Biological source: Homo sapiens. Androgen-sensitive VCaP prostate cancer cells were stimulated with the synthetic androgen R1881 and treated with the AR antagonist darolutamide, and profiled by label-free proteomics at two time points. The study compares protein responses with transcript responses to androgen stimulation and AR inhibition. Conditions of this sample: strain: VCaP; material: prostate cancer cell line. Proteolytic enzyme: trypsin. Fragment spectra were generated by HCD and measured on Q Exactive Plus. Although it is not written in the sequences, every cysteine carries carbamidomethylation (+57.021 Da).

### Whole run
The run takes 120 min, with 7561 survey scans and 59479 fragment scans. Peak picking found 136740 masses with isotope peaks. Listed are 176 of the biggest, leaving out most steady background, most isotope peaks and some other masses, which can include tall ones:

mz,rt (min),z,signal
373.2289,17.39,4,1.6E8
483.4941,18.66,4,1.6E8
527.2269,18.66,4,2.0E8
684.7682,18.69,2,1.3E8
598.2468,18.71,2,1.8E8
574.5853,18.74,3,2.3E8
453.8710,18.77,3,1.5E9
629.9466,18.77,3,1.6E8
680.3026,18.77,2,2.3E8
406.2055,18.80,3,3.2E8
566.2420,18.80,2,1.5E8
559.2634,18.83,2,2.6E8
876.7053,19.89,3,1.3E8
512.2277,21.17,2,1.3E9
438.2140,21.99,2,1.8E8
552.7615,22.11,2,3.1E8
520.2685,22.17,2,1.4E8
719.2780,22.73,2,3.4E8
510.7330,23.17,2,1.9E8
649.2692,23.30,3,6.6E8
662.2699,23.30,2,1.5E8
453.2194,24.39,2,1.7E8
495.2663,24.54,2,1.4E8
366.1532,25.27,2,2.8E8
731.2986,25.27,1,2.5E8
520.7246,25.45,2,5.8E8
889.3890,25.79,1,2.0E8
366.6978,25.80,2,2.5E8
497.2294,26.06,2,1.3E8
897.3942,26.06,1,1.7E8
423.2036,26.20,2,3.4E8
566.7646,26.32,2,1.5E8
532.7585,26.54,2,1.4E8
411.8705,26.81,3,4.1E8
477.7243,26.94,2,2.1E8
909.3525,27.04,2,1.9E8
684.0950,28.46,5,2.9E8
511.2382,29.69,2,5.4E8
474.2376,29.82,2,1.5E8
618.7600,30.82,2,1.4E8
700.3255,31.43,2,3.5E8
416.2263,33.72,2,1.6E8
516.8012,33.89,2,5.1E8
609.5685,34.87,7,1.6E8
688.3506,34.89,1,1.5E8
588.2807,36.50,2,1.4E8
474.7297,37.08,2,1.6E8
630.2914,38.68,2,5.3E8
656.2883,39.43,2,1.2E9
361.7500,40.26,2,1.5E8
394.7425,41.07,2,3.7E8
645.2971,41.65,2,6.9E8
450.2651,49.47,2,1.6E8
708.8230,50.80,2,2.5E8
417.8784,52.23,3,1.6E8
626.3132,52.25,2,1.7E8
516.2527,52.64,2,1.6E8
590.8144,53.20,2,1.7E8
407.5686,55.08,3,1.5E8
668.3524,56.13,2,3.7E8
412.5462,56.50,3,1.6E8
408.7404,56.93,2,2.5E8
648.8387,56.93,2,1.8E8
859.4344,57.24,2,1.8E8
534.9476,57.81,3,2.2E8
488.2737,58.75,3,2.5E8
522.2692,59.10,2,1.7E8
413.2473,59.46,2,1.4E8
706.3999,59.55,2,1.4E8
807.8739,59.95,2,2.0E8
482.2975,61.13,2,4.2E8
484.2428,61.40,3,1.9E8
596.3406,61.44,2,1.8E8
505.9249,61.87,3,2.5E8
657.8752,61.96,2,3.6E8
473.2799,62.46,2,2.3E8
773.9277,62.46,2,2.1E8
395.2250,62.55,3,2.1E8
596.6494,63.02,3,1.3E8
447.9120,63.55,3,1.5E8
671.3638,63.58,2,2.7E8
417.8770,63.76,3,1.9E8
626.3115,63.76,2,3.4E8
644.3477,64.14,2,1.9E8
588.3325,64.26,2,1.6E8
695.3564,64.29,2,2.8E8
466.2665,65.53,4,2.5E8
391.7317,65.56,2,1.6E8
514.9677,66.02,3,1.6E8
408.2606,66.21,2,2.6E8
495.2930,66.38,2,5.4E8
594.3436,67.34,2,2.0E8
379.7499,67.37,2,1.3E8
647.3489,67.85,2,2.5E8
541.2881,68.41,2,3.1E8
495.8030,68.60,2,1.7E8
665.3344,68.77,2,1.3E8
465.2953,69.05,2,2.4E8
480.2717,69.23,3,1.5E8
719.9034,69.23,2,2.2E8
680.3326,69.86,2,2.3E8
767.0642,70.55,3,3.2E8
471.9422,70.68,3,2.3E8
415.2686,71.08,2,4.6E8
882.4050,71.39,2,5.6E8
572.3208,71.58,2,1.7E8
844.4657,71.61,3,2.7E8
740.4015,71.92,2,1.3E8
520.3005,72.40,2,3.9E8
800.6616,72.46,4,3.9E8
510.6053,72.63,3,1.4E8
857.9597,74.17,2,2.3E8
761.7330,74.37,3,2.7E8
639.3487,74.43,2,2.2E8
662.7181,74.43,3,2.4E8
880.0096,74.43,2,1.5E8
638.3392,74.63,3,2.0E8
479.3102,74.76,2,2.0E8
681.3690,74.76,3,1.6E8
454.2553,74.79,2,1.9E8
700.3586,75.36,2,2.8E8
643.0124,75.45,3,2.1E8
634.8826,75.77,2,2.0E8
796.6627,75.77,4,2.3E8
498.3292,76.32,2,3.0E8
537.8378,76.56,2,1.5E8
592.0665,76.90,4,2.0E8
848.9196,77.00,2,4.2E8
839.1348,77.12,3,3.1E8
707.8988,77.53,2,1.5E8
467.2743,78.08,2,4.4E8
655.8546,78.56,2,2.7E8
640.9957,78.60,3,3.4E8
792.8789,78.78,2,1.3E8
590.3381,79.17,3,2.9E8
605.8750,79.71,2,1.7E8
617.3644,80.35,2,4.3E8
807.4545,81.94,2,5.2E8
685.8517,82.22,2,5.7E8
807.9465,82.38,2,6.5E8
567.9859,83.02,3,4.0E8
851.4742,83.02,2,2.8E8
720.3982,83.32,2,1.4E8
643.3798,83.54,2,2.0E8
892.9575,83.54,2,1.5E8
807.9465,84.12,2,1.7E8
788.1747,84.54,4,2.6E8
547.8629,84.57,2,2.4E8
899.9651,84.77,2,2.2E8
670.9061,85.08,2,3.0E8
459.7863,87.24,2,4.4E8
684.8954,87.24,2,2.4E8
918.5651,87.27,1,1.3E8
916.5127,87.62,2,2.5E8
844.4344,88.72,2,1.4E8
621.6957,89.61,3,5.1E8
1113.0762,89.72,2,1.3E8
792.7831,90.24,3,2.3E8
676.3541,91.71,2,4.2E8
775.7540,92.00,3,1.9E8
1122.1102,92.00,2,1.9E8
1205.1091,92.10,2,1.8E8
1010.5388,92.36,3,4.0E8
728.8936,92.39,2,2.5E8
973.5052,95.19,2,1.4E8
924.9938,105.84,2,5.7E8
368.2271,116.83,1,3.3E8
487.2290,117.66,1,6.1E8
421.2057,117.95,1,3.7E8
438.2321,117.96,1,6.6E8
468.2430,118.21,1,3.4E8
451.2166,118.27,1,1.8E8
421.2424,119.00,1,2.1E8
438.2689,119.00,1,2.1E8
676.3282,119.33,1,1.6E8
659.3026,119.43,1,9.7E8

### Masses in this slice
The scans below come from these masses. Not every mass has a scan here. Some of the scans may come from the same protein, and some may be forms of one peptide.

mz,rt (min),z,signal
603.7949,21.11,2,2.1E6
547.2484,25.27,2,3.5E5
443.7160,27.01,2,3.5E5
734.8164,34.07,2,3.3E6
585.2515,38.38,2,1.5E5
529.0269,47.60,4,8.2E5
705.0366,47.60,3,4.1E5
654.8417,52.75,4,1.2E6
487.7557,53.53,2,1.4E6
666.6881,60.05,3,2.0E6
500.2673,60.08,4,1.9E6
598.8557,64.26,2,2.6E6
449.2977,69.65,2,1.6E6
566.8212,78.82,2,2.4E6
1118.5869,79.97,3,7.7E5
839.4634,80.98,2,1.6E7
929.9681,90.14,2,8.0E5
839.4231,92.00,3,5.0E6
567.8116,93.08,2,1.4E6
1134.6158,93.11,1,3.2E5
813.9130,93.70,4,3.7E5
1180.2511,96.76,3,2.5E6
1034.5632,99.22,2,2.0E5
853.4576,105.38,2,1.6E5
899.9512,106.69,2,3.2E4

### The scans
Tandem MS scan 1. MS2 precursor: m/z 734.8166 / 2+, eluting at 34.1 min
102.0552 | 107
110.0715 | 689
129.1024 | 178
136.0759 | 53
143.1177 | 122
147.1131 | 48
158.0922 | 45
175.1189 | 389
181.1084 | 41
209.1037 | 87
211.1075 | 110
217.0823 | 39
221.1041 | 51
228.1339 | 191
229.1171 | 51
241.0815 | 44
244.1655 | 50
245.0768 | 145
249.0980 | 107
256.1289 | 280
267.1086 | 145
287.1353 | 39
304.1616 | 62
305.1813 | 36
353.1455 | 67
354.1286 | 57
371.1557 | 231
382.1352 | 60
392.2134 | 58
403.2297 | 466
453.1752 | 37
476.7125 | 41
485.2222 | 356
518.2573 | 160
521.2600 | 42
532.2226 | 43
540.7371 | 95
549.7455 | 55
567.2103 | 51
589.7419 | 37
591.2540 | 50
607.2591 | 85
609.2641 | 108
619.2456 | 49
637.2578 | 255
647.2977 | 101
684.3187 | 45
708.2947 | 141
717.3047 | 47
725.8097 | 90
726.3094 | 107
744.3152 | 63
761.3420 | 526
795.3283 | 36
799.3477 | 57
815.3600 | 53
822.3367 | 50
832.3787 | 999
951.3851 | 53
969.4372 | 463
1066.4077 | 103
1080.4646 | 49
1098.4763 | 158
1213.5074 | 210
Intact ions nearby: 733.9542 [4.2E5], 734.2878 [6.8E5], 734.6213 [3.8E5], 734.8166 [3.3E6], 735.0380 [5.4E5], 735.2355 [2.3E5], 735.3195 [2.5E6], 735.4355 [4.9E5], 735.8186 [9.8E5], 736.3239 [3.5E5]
ID: (fo)-NIDEHANEDVER
Confidence in the match: 85%
Source protein: Ras-related protein Rab-10 (RAB10, P61026)
Peak labels:
175.1189: y1
304.1616: y2
403.2297: y3
518.2573: y4
647.2977: y5
761.3420: y6
832.3787: y7
969.4372: y8
485.2222: y8^2
1098.4763: y9
549.7455: y9^2
1213.5074: y10
607.2591: y10^2
256.1289: b2
371.1557: b3
637.2578: b5
708.2947: b6
822.3367: b7
951.3851: b8
1066.4077: b9
158.0922: y1-NH3
287.1353: y2-NH3
744.3152: y6-NH3
815.3600: y7-NH3
476.7125: y8-NH3^2
1080.4646: y9-H2O
540.7371: y9-H2O^2
353.1455: b3-H2O
354.1286: b3-NH3
619.2456: b5-H2O
228.1339: a2
609.2641: a5
725.8097: precursor-H2O^2
726.3094: precursor-NH3^2
181.1084: int HA-CO
209.1037: int HA
217.0823: int DE-CO
229.1171: int ID
245.0768: int DE
249.0980: int EH-H2O
267.1086: int EH
382.1352: int DEH
453.1752: int DEHA
102.0552: imm. E
110.0715: imm. H

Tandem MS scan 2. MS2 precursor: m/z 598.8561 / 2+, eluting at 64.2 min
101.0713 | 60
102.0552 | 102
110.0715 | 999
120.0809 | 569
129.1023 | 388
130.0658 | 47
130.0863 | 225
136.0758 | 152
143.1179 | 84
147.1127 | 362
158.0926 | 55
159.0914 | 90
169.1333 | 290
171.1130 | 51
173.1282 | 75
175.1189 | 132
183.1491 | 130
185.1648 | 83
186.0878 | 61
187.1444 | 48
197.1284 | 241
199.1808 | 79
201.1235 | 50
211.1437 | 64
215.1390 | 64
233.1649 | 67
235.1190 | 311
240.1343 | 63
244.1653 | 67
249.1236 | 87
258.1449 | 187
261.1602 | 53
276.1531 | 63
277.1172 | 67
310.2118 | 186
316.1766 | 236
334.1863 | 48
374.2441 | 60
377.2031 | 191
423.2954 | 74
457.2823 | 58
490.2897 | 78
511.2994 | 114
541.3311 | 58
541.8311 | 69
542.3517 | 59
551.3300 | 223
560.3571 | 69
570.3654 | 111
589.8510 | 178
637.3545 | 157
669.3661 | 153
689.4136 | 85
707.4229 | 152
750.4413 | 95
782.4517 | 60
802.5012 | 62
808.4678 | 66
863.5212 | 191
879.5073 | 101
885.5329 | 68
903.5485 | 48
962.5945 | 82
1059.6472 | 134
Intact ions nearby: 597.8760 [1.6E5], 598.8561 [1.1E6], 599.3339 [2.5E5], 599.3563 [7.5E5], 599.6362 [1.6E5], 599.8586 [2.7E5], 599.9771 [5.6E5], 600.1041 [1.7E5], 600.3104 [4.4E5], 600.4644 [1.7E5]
ID: HPVLIFITEK
Confidence in the match: 99%
Source protein: Nucleolar protein 11 (NOL11, Q9H8H0)
Peak labels:
147.1127: y1
276.1531: y2
377.2031: y3
490.2897: y4
637.3545: y5
750.4413: y6
863.5212: y7
962.5945: y8
1059.6472: y9
235.1190: b2
334.1863: b3
560.3571: b5
707.4229: b6
129.1023: y1-H2O
130.0863: y1-NH3
258.1449: y2-H2O
316.1766: b3-H2O
542.3517: b5-H2O
689.4136: b6-H2O
802.5012: b7-H2O
903.5485: b8-H2O
589.8510: precursor-H2O^2
169.1333: int PV-CO
187.1444: int IT-CO
197.1284: int PV
215.1390: int IT
233.1649: int IF-CO
261.1602: int IF
310.2118: int PVL
374.2441: int LIF
423.2954: int PVLI
570.3654: int PVLIF
102.0552: imm. E
110.0715: imm. H
120.0809: imm. F

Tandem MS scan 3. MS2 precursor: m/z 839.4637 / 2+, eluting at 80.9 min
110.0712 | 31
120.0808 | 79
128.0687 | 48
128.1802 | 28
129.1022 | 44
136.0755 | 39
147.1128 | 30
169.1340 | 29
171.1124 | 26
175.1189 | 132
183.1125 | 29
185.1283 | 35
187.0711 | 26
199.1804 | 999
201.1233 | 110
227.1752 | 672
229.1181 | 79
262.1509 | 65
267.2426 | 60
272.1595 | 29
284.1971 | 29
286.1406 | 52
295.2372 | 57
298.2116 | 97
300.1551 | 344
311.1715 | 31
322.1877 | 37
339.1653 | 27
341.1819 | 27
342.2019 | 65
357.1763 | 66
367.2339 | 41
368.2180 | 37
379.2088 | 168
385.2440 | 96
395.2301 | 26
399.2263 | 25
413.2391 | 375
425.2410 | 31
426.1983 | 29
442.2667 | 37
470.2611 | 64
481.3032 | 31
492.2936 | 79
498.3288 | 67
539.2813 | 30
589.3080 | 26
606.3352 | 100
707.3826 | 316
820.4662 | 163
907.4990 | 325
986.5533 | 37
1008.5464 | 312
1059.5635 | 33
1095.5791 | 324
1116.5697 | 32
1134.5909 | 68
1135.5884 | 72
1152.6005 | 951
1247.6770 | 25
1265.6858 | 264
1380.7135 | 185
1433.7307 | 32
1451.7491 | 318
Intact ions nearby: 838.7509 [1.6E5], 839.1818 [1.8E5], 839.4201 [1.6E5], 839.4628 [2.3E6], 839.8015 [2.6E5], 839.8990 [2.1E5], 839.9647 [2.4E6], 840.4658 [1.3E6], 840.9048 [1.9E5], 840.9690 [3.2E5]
ID: LIADLGSTSITNLGFR
Confidence in the match: 99%
Source protein: Protein FAM3C (FAM3C, Q92520)
Peak labels:
175.1189: y1
322.1877: y2
379.2088: y3
492.2936: y4
606.3352: y5
707.3826: y6
820.4662: y7
907.4990: y8
1008.5464: y9
1095.5791: y10
1152.6005: y11
1265.6858: y12
1380.7135: y13
1451.7491: y14
227.1752: b2
298.2116: b3
413.2391: b4
589.3080: y5-NH3
1134.5909: y11-H2O
1247.6770: y12-H2O
1433.7307: y14-H2O
395.2301: b4-H2O
199.1804: a2
385.2440: a4
171.1124: int LG
183.1125: int SI-H2O
185.1283: int IA
187.0711: int AD
201.1233: int SI
229.1181: int DL
286.1406: int DLG
300.1551: int IAD
357.1763: int ADLG
442.2667: int ITNL
120.0808: imm. F
1135.5884: y11-H2O M+1

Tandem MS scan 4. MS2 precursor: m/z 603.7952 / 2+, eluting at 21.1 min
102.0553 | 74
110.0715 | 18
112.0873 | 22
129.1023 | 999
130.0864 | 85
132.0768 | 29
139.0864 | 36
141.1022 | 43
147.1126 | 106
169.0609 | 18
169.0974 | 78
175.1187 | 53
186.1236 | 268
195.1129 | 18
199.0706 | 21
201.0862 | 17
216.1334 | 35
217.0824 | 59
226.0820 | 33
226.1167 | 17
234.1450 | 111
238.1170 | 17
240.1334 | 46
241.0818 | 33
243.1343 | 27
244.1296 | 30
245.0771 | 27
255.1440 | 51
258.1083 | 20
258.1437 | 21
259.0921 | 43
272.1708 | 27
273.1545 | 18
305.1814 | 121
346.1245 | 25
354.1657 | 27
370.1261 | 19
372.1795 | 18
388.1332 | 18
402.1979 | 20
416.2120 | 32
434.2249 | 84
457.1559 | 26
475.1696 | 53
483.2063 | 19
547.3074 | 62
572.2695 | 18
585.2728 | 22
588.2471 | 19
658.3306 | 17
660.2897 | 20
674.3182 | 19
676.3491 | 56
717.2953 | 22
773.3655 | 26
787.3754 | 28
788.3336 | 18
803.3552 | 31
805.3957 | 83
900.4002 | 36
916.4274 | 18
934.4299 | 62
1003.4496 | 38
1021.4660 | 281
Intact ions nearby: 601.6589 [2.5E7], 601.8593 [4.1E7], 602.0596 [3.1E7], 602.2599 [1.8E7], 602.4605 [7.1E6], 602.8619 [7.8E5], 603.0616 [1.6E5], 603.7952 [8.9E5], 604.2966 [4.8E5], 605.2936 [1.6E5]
ID: GKSEEELEASK
Confidence in the match: 99%
Source protein: [F-actin]-monooxygenase MICAL3 (MICAL3, Q7RTP6)
Peak labels:
147.1126: y1
234.1450: y2
305.1814: y3
434.2249: y4
547.3074: y5
676.3491: y6
805.3957: y7
934.4299: y8
1021.4660: y9
186.1236: b2
273.1545: b3
402.1979: b4
660.2897: b6
773.3655: b7
129.1023: y1-H2O
130.0864: y1-NH3
216.1334: y2-H2O
416.2120: y4-H2O
787.3754: y7-H2O
916.4274: y8-H2O
1003.4496: y9-H2O
169.0974: b2-NH3
255.1440: b3-H2O
199.0706: int SE-H2O
201.0862: int EA
217.0824: int SE
241.0818: int EE-H2O
243.1343: int EL
259.0921: int EE
346.1245: int SEE
370.1261: int EEE-H2O
388.1332: int EEE
475.1696: int SEEE
102.0553: imm. E

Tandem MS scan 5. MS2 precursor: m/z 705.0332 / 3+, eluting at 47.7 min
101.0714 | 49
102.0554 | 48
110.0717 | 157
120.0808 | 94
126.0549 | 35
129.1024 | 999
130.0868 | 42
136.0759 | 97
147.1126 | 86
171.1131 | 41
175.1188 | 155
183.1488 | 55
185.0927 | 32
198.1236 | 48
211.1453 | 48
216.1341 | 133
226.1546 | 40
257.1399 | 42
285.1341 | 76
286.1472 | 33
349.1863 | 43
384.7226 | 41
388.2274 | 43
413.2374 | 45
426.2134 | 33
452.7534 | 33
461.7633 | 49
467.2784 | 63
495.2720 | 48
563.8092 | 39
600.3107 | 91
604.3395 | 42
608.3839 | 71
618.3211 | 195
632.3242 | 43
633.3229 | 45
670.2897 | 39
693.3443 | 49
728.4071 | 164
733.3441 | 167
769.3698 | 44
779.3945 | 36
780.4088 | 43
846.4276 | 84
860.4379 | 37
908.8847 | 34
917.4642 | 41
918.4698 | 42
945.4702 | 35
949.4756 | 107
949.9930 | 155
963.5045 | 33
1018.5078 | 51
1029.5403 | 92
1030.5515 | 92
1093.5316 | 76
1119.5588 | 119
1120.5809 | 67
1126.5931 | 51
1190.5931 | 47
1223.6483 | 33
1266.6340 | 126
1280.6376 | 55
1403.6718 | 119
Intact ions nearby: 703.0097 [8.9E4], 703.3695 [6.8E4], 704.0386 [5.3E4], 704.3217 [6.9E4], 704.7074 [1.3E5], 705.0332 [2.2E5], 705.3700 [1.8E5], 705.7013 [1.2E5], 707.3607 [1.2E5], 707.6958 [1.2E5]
ID: SKPLFHHFTTAIDTENVR
Confidence in the match: 99%
Source protein: Guanine nucleotide-binding protein subunit alpha-12 (GNA12, Q03113)
Peak labels:
175.1188: y1
388.2274: y3
618.3211: y5
733.3441: y6
846.4276: y7
917.4642: y8
1018.5078: y9
1119.5588: y10
1266.6340: y11
1403.6718: y12
949.4756: y16^2
633.3229: y16^3
216.1341: b2
600.3107: y5-H2O
693.3443: y12-H2O^2
198.1236: b2-H2O
495.2720: int PLFH
632.3242: int PLFHH
779.3945: int PLFHHF
102.0554: imm. E
110.0717: imm. H
120.0808: imm. F
918.4698: y8 M+1

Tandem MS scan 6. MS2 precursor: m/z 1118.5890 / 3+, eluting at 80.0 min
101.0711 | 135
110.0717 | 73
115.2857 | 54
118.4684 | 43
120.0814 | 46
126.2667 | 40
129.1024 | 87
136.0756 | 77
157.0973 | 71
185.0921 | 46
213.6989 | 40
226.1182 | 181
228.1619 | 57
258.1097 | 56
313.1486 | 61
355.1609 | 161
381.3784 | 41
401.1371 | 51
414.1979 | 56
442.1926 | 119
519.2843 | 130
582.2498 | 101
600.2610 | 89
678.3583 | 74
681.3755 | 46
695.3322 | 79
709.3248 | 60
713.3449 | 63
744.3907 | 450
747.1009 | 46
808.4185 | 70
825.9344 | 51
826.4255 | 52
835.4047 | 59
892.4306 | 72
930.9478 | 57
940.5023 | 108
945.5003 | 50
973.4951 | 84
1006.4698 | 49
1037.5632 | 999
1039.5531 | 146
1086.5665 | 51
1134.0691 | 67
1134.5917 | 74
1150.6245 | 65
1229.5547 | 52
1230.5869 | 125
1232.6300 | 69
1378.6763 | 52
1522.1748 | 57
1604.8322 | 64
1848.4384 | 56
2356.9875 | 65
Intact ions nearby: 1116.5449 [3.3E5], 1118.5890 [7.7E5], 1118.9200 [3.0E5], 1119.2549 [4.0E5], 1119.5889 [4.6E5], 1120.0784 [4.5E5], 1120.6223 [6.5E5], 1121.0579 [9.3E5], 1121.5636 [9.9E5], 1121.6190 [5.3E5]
ID: SPQESALLFIPVHSPSTEGPQLPPVPAATQEK at M+1
Confidence in the match: 90%
Source protein: [F-actin]-monooxygenase MICAL3 (MICAL3, Q7RTP6)
Peak labels:
744.3907: y7
940.5023: y9
1037.5632: y10
519.2843: y10^2
1150.6245: y11
1134.0691: y22^2
185.0921: b2
313.1486: b3
442.1926: b4
600.2610: b6
713.3449: b7
826.4255: b8
973.4951: b9
1086.5665: b10
129.1024: y1-H2O
582.2498: b6-H2O
695.3322: b7-H2O
808.4185: b8-H2O
157.0973: a2
414.1979: a4
945.5003: a9
226.1182: int PQ
258.1097: int QE
355.1609: int PQE
101.0711: imm. Q
110.0717: imm. H
120.0814: imm. F

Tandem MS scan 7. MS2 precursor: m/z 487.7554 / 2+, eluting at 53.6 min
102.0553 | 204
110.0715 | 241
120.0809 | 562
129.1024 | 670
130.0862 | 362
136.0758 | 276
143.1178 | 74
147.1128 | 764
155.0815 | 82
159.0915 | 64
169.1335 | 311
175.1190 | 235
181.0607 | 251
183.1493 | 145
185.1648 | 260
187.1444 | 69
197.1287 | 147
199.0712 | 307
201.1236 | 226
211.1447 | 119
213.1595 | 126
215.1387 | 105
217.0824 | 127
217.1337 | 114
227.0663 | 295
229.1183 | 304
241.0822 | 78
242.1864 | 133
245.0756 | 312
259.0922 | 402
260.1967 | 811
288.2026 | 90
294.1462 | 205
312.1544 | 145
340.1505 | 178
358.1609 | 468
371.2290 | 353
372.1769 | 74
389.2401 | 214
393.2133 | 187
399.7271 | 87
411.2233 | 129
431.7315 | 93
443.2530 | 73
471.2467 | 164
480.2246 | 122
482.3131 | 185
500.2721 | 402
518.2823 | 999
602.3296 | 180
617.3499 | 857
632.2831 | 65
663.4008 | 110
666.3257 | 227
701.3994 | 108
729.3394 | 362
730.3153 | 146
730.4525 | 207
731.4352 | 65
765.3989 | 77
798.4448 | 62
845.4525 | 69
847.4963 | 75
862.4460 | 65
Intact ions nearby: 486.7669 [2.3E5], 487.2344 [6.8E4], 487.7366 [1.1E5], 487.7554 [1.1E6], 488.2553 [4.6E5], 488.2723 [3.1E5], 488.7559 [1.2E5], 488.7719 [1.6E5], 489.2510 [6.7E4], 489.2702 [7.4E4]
ID: EDLVEEIK
Confidence in the match: 99%
Source protein: Histidine--tRNA ligase, cytoplasmic (HARS1, P12081)
Peak labels:
147.1128: y1
260.1967: y2
389.2401: y3
518.2823: y4
617.3499: y5
245.0756: b2
358.1609: b3
129.1024: y1-H2O
130.0862: y1-NH3
242.1864: y2-H2O
371.2290: y3-H2O
500.2721: y4-H2O
227.0663: b2-H2O
340.1505: b3-H2O
102.0553: a1
217.0824: a2
185.1648: int LV-CO
201.1236: int DL-CO
213.1595: int LV
229.1183: int DL
241.0822: int EE-H2O
259.0922: int EE
372.1769: int EEI
471.2467: int LVEE

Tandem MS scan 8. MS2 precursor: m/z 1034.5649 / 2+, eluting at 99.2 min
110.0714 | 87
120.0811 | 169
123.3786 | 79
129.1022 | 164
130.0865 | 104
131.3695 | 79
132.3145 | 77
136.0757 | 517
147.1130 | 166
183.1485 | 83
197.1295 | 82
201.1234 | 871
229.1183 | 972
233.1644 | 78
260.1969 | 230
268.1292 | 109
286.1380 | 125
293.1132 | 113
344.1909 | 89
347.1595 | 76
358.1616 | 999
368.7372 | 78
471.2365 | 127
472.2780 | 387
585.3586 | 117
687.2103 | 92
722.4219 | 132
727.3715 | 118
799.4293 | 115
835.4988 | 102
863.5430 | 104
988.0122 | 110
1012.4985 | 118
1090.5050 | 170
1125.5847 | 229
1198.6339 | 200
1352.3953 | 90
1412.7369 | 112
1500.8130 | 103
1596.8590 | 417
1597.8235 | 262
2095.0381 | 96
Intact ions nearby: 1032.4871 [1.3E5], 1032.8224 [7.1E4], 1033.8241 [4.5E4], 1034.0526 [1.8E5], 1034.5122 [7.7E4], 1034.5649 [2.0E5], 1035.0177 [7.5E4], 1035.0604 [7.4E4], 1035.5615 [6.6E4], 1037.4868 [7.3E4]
ID: DIELPSTIYEALHLPDIK at M+1
Confidence in the match: 90%
Source protein: 52 kDa repressor of the inhibitor of the protein kinase (THAP12, O43422)
Peak labels:
147.1130: y1
260.1969: y2
472.2780: y4
585.3586: y5
722.4219: y6
835.4988: y7
1198.6339: y10
1596.8590: y14
229.1183: b2
358.1616: b3
471.2365: b4
129.1022: y1-H2O
130.0865: y1-NH3
201.1234: a2
268.1292: int PST-H2O
286.1380: int PST
293.1132: int YE
110.0714: imm. H
136.0757: imm. Y

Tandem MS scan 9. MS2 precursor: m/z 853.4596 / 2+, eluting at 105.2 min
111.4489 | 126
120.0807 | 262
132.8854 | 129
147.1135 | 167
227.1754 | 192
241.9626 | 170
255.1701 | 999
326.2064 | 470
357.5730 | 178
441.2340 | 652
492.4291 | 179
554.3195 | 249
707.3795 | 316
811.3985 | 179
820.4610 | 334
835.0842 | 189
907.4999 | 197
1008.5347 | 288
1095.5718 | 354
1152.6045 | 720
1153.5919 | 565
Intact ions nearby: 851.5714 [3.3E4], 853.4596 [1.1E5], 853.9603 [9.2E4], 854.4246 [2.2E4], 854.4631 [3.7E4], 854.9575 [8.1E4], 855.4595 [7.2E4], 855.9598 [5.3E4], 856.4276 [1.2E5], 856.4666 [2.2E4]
Against scan 3, this peptide measures about 27.99 Da heavier. The peaks in common include scan 3's y6, y7, y8, y9, y10 and y11. Shifted by that mass: that scan's b2 to 255.1701, b3 to 326.2064, b4 to 441.2340.
ID: (fo)-LIADLGSTSITNLGFR
Confidence in the match: 90%
Source protein: Protein FAM3C (FAM3C, Q92520)
Peak labels:
707.3795: y6
820.4610: y7
907.4999: y8
1008.5347: y9
1095.5718: y10
1152.6045: y11
255.1701: b2
326.2064: b3
441.2340: b4
554.3195: b5
227.1754: a2
120.0807: imm. F

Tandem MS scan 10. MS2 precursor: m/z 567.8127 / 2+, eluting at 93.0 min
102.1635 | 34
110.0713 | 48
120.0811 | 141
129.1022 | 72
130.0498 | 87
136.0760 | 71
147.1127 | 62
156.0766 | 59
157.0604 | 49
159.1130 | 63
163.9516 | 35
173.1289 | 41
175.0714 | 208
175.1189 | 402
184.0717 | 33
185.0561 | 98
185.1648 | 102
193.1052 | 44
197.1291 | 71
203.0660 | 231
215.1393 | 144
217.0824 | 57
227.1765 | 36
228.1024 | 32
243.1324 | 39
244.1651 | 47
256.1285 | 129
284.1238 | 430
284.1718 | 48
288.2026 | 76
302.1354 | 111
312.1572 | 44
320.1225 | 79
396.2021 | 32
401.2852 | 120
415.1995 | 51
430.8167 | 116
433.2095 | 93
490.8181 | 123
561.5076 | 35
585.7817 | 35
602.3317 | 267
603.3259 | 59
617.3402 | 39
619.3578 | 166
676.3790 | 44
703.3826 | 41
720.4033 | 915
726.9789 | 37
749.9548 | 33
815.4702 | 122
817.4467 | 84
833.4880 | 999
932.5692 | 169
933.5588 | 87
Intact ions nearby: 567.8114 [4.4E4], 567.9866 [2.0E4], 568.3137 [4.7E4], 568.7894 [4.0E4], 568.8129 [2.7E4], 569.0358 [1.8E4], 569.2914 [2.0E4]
ID: DSVLTW(diox)LLR
Confidence in the match: 90%
Source protein: Kinesin-like protein KIF1A (KIF1A, Q12756) (or a close relative)
Peak labels:
175.1189: y1
288.2026: y2
401.2852: y3
619.3578: y4
720.4033: y5
833.4880: y6
203.0660: b2
302.1354: b3
602.3317: y4-NH3
703.3826: y5-NH3
815.4702: y6-H2O
185.0561: b2-H2O
284.1238: b3-H2O
175.0714: a2
197.1291: int LT-H2O
215.1393: int LT
227.1765: int LL
320.1225: int TW(diox)
415.1995: int LTW(diox)-H2O
433.2095: int LTW(diox)

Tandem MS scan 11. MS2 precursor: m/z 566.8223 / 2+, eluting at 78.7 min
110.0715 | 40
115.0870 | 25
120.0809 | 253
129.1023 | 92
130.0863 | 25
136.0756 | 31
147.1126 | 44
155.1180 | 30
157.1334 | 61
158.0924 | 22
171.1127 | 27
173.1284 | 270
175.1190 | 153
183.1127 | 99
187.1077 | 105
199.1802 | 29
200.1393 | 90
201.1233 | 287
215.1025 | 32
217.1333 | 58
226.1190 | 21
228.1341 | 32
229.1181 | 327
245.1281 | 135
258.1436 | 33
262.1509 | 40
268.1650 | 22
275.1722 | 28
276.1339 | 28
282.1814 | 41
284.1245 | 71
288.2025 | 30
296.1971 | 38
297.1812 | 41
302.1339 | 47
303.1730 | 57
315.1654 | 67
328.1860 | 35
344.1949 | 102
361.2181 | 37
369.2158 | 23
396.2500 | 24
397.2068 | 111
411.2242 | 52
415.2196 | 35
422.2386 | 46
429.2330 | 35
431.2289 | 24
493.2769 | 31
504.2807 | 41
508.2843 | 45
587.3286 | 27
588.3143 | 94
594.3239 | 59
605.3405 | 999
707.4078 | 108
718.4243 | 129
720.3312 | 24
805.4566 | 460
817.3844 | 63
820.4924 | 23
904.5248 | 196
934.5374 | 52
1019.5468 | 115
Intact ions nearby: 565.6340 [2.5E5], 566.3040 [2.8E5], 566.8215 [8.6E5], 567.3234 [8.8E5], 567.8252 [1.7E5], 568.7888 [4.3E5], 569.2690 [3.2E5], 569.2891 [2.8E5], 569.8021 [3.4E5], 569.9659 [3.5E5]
ID: LDVSLPFVSR
Confidence in the match: 99%
Source protein: Mediator of DNA damage checkpoint protein 1 (MDC1, Q14676)
Peak labels:
175.1190: y1
262.1509: y2
361.2181: y3
508.2843: y4
605.3405: y5
303.1730: y5^2
718.4243: y6
805.4566: y7
904.5248: y8
1019.5468: y9
229.1181: b2
328.1860: b3
415.2196: b4
158.0924: y1-NH3
344.1949: y3-NH3
587.3286: y5-H2O
588.3143: y5-NH3
397.2068: b4-H2O
201.1233: a2
187.1077: int VS
215.1025: int DV
217.1333: int PF-CO
245.1281: int PF
284.1245: int DVS-H2O
302.1339: int DVS
431.2289: int PFVS
120.0809: imm. F

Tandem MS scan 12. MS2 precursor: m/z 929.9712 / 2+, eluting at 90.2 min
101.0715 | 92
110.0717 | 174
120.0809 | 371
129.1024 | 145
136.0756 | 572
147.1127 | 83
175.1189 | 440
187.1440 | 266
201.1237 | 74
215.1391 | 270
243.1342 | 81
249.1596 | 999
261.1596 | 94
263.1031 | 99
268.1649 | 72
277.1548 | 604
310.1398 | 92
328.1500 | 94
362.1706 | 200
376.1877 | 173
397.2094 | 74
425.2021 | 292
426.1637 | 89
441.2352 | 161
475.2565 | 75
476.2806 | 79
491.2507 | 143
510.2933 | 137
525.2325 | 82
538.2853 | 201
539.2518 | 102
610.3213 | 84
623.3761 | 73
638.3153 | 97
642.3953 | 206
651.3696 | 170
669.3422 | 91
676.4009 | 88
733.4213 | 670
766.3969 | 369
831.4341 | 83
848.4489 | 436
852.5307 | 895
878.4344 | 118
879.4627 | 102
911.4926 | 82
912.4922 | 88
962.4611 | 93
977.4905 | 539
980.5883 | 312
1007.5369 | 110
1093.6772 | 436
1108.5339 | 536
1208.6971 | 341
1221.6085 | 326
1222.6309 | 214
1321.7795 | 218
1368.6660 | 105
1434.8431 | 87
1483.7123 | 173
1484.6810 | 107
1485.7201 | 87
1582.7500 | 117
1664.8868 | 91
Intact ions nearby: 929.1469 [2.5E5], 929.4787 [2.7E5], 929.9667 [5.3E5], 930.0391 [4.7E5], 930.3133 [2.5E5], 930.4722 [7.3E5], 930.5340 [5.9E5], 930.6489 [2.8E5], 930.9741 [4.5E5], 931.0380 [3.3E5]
ID: YIVDFLMEN(deam)GSITSIR
Confidence in the match: 99%
Source protein: Translation initiation factor eIF2B subunit gamma (EIF2B3, Q9NR50)
Peak labels:
175.1189: y1
476.2806: y4
676.4009: y6
733.4213: y7
848.4489: y8
977.4905: y9
1108.5339: y10
1221.6085: y11
1368.6660: y12
1483.7123: y13
277.1548: b2
491.2507: b4
638.3153: b5
1484.6810: b13
831.4341: y8-NH3
249.1596: a2
610.3213: a5
187.1440: int IT-CO
201.1237: int SI
215.1391: int IT
261.1596: int FL
263.1031: int DF
362.1706: int VDF
376.1877: int DFL
475.2565: int IVDF
120.0809: imm. F
136.0756: imm. Y

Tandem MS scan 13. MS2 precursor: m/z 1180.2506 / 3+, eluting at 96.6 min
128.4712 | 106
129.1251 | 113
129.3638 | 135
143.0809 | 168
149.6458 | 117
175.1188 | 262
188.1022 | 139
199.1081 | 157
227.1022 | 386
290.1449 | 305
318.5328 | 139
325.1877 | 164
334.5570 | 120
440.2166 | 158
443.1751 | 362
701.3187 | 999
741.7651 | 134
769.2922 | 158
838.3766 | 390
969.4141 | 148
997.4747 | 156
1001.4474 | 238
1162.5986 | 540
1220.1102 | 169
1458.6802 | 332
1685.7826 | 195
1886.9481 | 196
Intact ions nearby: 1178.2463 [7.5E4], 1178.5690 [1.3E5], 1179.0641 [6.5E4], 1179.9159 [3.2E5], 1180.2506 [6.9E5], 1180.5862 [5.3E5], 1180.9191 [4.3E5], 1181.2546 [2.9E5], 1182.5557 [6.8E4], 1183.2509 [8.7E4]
ID: NTPETDESLIDPNILSLN(deam)ILSSGYIHPAQDDR
Confidence in the match: 55%
Runners-up: NTPETDESLIDPN(deam)ILSLNILSSGYIHPAQDDR 30%
The site of the modification is ambiguous.
Source protein: Kinesin-like protein KIF1A (KIF1A, Q12756), if the peptide is right
Peak labels (first sequence):
175.1188: y1
290.1449: y2
701.3187: y6
838.3766: y7
1458.6802: y13
1162.5986: y21^2
1220.1102: y22^2
769.2922: b7-H2O
969.4141: b9-H2O
188.1022: a2
199.1081: int TP
227.1022: int PE
325.1877: int PNI
440.2166: int IDPN
443.1751: int PETD

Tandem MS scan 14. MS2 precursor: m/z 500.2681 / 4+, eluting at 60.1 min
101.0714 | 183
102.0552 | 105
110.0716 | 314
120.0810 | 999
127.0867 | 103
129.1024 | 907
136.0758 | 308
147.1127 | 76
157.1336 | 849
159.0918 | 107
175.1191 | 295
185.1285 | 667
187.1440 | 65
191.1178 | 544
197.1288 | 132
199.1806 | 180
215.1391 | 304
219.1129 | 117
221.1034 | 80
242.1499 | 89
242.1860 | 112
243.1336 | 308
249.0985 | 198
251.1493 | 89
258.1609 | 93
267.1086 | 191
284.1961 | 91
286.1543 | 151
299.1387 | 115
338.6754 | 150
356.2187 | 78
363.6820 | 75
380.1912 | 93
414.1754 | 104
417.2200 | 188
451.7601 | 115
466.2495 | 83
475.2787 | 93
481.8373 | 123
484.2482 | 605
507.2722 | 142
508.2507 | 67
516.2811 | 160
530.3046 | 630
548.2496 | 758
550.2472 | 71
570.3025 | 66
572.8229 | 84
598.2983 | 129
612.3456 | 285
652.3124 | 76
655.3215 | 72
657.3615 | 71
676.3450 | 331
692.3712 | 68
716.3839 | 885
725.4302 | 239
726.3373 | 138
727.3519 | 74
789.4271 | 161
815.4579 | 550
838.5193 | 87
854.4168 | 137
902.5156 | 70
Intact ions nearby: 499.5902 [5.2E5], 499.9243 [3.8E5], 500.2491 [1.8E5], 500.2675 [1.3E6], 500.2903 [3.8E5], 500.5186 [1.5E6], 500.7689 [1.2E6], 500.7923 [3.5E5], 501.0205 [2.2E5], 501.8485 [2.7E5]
ID: AFEHLQQLELIKPM(ox)ER
Confidence in the match: 99%
Source protein: Origin recognition complex subunit 4 (ORC4, O43929)
Peak labels:
175.1191: y1
548.2496: y4
676.3450: y5
338.6754: y5^2
789.4271: y6
902.5156: y7
451.7601: y7^2
516.2811: y8^2
572.8229: y9^2
219.1129: b2
598.2983: b5
363.6820: b6^2
854.4168: b7
484.2482: b8^2
286.1543: y2-H2O
612.3456: y5-CH4SO
725.4302: y6-CH4SO
838.5193: y7-CH4SO
507.2722: y8-H2O^2
692.3712: y11-NH3^2
191.1178: a2
570.3025: a5
356.2187: int LEL
380.1912: int EHL
414.1754: int FEH
508.2507: int EHLQ
101.0714: imm. Q
102.0552: imm. E
110.0716: imm. H
120.0810: imm. F

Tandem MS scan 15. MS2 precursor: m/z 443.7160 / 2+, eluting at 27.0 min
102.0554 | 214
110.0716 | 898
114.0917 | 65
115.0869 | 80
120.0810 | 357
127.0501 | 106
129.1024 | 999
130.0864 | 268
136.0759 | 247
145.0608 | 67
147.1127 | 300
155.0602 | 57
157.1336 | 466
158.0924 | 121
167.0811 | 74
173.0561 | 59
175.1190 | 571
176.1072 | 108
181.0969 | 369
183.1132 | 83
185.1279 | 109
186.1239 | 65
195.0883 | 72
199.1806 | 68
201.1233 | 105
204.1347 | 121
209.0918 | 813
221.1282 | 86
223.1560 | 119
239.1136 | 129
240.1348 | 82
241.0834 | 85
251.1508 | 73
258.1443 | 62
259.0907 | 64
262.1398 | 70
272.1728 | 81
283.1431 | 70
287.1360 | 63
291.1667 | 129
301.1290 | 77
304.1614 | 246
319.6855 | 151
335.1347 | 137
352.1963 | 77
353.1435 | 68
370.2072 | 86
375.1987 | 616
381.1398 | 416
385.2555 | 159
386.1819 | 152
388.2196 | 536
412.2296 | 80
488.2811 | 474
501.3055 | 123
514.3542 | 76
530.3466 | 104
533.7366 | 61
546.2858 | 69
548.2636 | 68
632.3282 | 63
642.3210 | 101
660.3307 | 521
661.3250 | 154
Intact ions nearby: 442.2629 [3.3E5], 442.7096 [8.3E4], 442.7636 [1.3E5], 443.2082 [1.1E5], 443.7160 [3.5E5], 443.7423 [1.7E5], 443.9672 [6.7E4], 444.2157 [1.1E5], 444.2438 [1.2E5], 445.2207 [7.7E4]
ID: EPGDLAER
Confidence in the match: 99%
Source protein: AP-4 complex accessory subunit Tepsin (TEPSIN, Q96N21)
Peak labels:
175.1190: y1
304.1614: y2
375.1987: y3
488.2811: y4
660.3307: y6
158.0924: y1-NH3
287.1360: y2-NH3
642.3210: y6-H2O
209.0918: b2-H2O
381.1398: b4-H2O
102.0554: a1

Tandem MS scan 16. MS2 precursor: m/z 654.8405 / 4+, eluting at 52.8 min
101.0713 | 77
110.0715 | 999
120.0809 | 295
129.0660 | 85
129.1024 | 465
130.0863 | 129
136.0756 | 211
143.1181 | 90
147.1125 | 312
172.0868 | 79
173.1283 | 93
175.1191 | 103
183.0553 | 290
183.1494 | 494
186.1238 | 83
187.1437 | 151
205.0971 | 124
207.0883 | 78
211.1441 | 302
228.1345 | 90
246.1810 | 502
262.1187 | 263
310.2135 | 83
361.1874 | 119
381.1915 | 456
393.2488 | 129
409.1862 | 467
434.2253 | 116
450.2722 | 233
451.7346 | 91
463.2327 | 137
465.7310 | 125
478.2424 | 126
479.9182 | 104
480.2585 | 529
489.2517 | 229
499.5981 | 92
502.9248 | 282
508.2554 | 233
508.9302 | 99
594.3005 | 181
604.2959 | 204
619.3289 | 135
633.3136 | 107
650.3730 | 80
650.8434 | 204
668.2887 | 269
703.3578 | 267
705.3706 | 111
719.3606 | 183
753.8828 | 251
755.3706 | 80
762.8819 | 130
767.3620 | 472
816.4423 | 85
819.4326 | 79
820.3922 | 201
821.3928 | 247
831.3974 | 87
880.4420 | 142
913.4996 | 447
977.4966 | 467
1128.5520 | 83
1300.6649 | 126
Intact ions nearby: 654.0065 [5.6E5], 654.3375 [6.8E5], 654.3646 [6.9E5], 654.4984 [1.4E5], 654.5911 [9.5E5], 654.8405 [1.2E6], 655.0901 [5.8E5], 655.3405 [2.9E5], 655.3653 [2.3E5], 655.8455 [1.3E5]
ID: AGLNVHNSHVTGLHSLPIVSM(ox)TADK at M+2
Confidence in the match: 99%
Source protein: General transcription factor 3C polypeptide 4 (GTF3C4, Q9UKN8)
Peak labels:
147.1125: y1
434.2253: y4
668.2887: y6
767.3620: y7
880.4420: y8
977.4966: y9
489.2517: y9^2
129.0660: b2
465.7310: b9^2
594.3005: b12^2
1300.6649: b13
650.8434: b13^2
719.3606: b14^2
479.9182: b14^3
762.8819: b15^2
508.9302: b15^3
819.4326: b16^2
129.1024: y1-H2O
130.0863: y1-NH3
604.2959: y6-CH4SO
703.3578: y7-CH4SO
816.4423: y8-CH4SO
913.4996: y9-CH4SO
705.3706: y13-H2O^2
753.8828: b15-H2O^2
101.0713: a2
310.2135: int PIV
110.0715: imm. H

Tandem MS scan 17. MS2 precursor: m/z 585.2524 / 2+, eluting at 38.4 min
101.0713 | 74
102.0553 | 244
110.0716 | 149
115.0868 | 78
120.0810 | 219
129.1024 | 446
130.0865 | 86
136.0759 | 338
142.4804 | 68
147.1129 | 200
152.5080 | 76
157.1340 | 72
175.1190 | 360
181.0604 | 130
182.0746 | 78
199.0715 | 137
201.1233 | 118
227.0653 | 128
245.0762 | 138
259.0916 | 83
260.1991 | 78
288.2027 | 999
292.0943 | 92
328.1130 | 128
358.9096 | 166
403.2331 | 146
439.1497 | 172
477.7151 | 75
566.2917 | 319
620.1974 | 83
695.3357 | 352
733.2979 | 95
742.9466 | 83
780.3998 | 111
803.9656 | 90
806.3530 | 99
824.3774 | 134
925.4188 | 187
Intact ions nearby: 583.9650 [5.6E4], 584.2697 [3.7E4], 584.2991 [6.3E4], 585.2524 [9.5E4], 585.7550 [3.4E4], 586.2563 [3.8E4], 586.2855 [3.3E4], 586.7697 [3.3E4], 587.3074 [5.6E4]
ID: EDTEEYN(deam)LR
Confidence in the match: 99%
Source protein: Heterogeneous nuclear ribonucleoprotein A3 (HNRNPA3, P51991)
Peak labels:
175.1190: y1
288.2027: y2
403.2331: y3
566.2917: y4
695.3357: y5
824.3774: y6
925.4188: y7
245.0762: b2
227.0653: b2-H2O
328.1130: b3-H2O
102.0553: a1
259.0916: int EE
136.0759: imm. Y

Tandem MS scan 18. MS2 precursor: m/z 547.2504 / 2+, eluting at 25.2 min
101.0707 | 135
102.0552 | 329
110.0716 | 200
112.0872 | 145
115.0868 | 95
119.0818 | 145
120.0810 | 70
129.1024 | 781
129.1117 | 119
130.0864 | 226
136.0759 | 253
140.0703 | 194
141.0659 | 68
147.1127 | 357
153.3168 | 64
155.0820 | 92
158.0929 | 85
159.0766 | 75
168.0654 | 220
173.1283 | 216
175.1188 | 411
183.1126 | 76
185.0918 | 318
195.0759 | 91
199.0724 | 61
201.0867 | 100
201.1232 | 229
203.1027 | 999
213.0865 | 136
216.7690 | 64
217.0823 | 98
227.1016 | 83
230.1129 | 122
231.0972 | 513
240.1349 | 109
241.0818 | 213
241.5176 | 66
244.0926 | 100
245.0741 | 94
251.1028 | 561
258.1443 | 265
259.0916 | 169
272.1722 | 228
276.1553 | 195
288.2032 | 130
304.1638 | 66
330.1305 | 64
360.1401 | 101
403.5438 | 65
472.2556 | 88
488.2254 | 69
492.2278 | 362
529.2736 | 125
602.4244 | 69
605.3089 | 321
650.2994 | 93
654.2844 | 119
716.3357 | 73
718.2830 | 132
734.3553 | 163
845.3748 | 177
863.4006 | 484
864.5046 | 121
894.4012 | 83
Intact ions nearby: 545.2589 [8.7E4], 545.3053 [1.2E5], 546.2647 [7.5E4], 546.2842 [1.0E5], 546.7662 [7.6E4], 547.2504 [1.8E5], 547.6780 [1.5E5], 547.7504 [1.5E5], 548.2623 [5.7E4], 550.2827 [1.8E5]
ID: TEEELSEEK
Confidence in the match: 99%
Source protein: [F-actin]-monooxygenase MICAL3 (MICAL3, Q7RTP6)
Peak labels:
147.1127: y1
276.1553: y2
492.2278: y4
605.3089: y5
734.3553: y6
863.4006: y7
231.0972: b2
360.1401: b3
129.1024: y1-H2O
130.0864: y1-NH3
258.1443: y2-H2O
213.0865: b2-H2O
203.1027: a2
102.0552: imm. E

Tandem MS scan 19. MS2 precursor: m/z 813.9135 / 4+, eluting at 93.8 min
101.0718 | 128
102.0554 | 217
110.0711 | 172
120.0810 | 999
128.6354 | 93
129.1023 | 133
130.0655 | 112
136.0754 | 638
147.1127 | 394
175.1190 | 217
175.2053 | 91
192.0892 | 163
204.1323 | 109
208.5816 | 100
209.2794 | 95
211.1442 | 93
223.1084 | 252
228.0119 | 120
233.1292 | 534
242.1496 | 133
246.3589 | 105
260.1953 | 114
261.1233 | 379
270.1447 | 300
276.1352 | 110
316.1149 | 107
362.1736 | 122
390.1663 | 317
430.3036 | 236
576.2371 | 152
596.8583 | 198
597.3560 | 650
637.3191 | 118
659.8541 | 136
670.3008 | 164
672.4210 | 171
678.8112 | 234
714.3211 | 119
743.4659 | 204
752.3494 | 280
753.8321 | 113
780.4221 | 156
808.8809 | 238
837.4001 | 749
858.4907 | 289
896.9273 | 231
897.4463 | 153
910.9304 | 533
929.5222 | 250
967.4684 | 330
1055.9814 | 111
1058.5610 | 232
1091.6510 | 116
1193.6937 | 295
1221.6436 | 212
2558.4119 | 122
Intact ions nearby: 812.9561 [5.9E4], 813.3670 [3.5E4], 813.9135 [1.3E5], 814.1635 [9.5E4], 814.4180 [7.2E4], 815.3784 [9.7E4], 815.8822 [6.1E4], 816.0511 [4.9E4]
ID: FVDESHNLREEFIGFLPYEADAEILAVK at M+1
Confidence in the match: 99%
Source protein: 52 kDa repressor of the inhibitor of the protein kinase (THAP12, O43422)
Peak labels:
147.1127: y1
430.3036: y4
672.4210: y6
743.4659: y7
858.4907: y8
929.5222: y9
1058.5610: y10
1221.6436: y11
659.8541: y12^2
362.1736: b3
678.8112: b11^2
752.3494: b12^2
808.8809: b13^2
837.4001: b14^2
910.9304: b15^2
967.4684: b16^2
129.1023: y1-H2O
670.3008: b11-NH3^2
211.1442: int LP
233.1292: int PY-CO
261.1233: int PY
316.1149: int EAD
390.1663: int PYE
102.0554: imm. E
110.0711: imm. H
120.0810: imm. F
136.0754: imm. Y

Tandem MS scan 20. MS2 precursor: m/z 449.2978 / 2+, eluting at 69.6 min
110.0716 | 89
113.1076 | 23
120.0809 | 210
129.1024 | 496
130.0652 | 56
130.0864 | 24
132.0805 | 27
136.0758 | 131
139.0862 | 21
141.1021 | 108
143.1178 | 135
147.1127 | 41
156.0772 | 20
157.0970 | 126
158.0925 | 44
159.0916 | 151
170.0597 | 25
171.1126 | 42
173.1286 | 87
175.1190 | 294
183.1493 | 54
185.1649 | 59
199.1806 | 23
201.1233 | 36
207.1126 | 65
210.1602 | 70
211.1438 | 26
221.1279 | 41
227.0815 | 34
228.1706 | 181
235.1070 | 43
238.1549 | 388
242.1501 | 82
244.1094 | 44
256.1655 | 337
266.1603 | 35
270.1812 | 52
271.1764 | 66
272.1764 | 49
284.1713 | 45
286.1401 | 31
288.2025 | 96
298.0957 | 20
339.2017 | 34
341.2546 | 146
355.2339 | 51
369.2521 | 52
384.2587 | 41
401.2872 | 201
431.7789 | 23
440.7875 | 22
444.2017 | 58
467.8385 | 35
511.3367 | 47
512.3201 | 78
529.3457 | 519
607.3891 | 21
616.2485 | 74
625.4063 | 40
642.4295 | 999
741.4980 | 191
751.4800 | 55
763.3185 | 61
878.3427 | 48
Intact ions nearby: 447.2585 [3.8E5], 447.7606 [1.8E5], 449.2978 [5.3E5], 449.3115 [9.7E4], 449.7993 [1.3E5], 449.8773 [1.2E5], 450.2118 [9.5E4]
ID: QLLAAILR
Confidence in the match: 90%
Source protein: Serine/threonine-protein kinase PLK3 (PLK3, Q9H4B4)
Peak labels:
175.1190: y1
288.2025: y2
401.2872: y3
242.1501: b2
355.2339: b3
158.0925: y1-NH3
271.1764: y2-NH3
384.2587: y3-NH3
440.7875: precursor-NH3^2

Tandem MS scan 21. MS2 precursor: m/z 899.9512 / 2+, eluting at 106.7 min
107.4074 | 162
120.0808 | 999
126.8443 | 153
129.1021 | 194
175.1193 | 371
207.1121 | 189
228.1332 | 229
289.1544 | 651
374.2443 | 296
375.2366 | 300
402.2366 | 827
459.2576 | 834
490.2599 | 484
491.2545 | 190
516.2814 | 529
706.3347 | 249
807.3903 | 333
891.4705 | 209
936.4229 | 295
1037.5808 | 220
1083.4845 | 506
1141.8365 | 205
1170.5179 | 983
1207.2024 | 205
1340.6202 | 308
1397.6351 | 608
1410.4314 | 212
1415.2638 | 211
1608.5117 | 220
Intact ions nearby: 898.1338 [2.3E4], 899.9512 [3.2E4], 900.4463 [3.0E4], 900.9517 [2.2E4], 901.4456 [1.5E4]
ID: (fo)-LFIGGLSFETTDDSLR
Confidence in the match: 90%
Source protein: Heterogeneous nuclear ribonucleoprotein A3 (HNRNPA3, P51991)
Peak labels:
175.1193: y1
375.2366: y3
490.2599: y4
706.3347: y6
807.3903: y7
936.4229: y8
1083.4845: y9
1170.5179: y10
1340.6202: y12
1397.6351: y13
289.1544: b2
402.2366: b3
459.2576: b4
516.2814: b5
374.2443: a3
228.1332: int IGG
120.0808: imm. F

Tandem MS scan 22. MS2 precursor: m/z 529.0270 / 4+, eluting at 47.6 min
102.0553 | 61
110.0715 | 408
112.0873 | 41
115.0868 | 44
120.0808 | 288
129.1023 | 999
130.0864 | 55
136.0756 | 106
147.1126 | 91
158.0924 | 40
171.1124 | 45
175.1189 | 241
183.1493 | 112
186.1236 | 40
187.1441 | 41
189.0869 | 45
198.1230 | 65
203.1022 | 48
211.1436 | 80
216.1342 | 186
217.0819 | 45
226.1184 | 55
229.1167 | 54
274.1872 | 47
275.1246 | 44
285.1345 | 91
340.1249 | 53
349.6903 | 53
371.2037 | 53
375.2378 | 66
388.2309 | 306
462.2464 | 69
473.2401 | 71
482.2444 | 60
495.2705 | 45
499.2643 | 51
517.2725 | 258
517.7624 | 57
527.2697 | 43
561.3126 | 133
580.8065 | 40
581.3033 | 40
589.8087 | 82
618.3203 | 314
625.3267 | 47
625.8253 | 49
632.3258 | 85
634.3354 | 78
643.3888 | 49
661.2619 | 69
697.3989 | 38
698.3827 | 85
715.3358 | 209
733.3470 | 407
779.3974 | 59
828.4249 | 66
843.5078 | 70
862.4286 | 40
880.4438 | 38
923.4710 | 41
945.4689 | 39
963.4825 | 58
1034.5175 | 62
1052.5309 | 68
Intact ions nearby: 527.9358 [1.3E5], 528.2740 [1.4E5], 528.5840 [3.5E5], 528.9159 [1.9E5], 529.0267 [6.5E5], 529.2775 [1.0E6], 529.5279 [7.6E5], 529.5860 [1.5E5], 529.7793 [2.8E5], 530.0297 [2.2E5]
Same neutral mass as scan 5, in a different charge state and at about the same time. Shared peaks include scan 5's b2, y1, y3, y5 and y6.
ID: SKPLFHHFTTAIDTENVR
Confidence in the match: 90%
Source protein: Guanine nucleotide-binding protein subunit alpha-12 (GNA12, Q03113)
Peak labels:
175.1189: y1
274.1872: y2
388.2309: y3
517.2725: y4
618.3203: y5
733.3470: y6
216.1342: b2
634.3354: b11^2
499.2643: b13^3
158.0924: y1-NH3
371.2037: y3-NH3
715.3358: y6-H2O
828.4249: y7-H2O
198.1230: b2-H2O
589.8087: b10-H2O^2
625.3267: b11-H2O^2
625.8253: b11-NH3^2
183.1493: int PL-CO
189.0869: int DT-CO
203.1022: int TT
211.1436: int PL
217.0819: int DT
229.1167: int ID
275.1246: int HH
285.1345: int FH
495.2705: int PLFH
632.3258: int PLFHH
779.3974: int PLFHHF
102.0553: imm. E
110.0715: imm. H
112.0873: imm. R-NH3
120.0808: imm. F

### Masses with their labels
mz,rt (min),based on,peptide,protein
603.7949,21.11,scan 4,GKSEEELEASK,MICAL3
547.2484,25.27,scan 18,TEEELSEEK,MICAL3
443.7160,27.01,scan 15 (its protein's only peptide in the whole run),EPGDLAER,TEPSIN (rests on one peptide)
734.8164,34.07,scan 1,(fo)-NIDEHANEDVER,RAB10
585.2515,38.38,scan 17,EDTEEYN(deam)LR,HNRNPA3
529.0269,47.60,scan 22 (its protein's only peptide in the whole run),SKPLFHHFTTAIDTENVR,GNA12 (rests on one peptide)
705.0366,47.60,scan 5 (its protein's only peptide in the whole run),SKPLFHHFTTAIDTENVR,GNA12 (rests on one peptide)
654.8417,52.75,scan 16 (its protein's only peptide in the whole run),AGLNVHNSHVTGLHSLPIVSM(ox)TADK at M+2,GTF3C4 (rests on one peptide)
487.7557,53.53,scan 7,EDLVEEIK,HARS1
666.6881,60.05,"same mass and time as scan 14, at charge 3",AFEHLQQLELIKPM(ox)ER,ORC4
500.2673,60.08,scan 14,AFEHLQQLELIKPM(ox)ER,ORC4
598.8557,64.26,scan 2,HPVLIFITEK,NOL11
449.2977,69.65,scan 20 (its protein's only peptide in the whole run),QLLAAILR,PLK3 (rests on one peptide)
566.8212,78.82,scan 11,LDVSLPFVSR,MDC1
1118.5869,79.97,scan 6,SPQESALLFIPVHSPSTEGPQLPPVPAATQEK at M+1,MICAL3
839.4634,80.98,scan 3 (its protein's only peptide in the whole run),LIADLGSTSITNLGFR,FAM3C (rests on one peptide)
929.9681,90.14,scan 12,YIVDFLMEN(deam)GSITSIR,EIF2B3
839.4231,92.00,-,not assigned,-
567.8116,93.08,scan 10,DSVLTW(diox)LLR,KIF1A (or a close relative)
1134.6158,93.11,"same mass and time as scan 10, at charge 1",DSVLTW(diox)LLR,KIF1A (or a close relative)
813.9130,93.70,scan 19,FVDESHNLREEFIGFLPYEADAEILAVK at M+1,THAP12
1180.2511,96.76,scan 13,NTPETDESLIDPNILSLN(deam)ILSSGYIHPAQDDR (uncertain),"KIF1A, if the peptide is right"
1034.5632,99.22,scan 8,DIELPSTIYEALHLPDIK at M+1,THAP12
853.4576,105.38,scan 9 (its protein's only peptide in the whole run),(fo)-LIADLGSTSITNLGFR,FAM3C (rests on one peptide)
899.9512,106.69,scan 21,(fo)-LFIGGLSFETTDDSLR,HNRNPA3

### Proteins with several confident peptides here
- Scans 4, 6 and 18: 3 peptides of [F-actin]-monooxygenase MICAL3 (MICAL3, Q7RTP6). These scans cover residues 975-985, 1160-1191 and 1946-1954 of its 2002 residues.
- Scans 8 and 19: 2 peptides of 52 kDa repressor of the inhibitor of the protein kinase (THAP12, O43422). These scans cover residues 282-309 and 655-672 of its 761 residues.
- Scans 17 and 21: 2 peptides of Heterogeneous nuclear ribonucleoprotein A3 (HNRNPA3, P51991). These scans cover residues 37-52 and 135-143 of its 378 residues.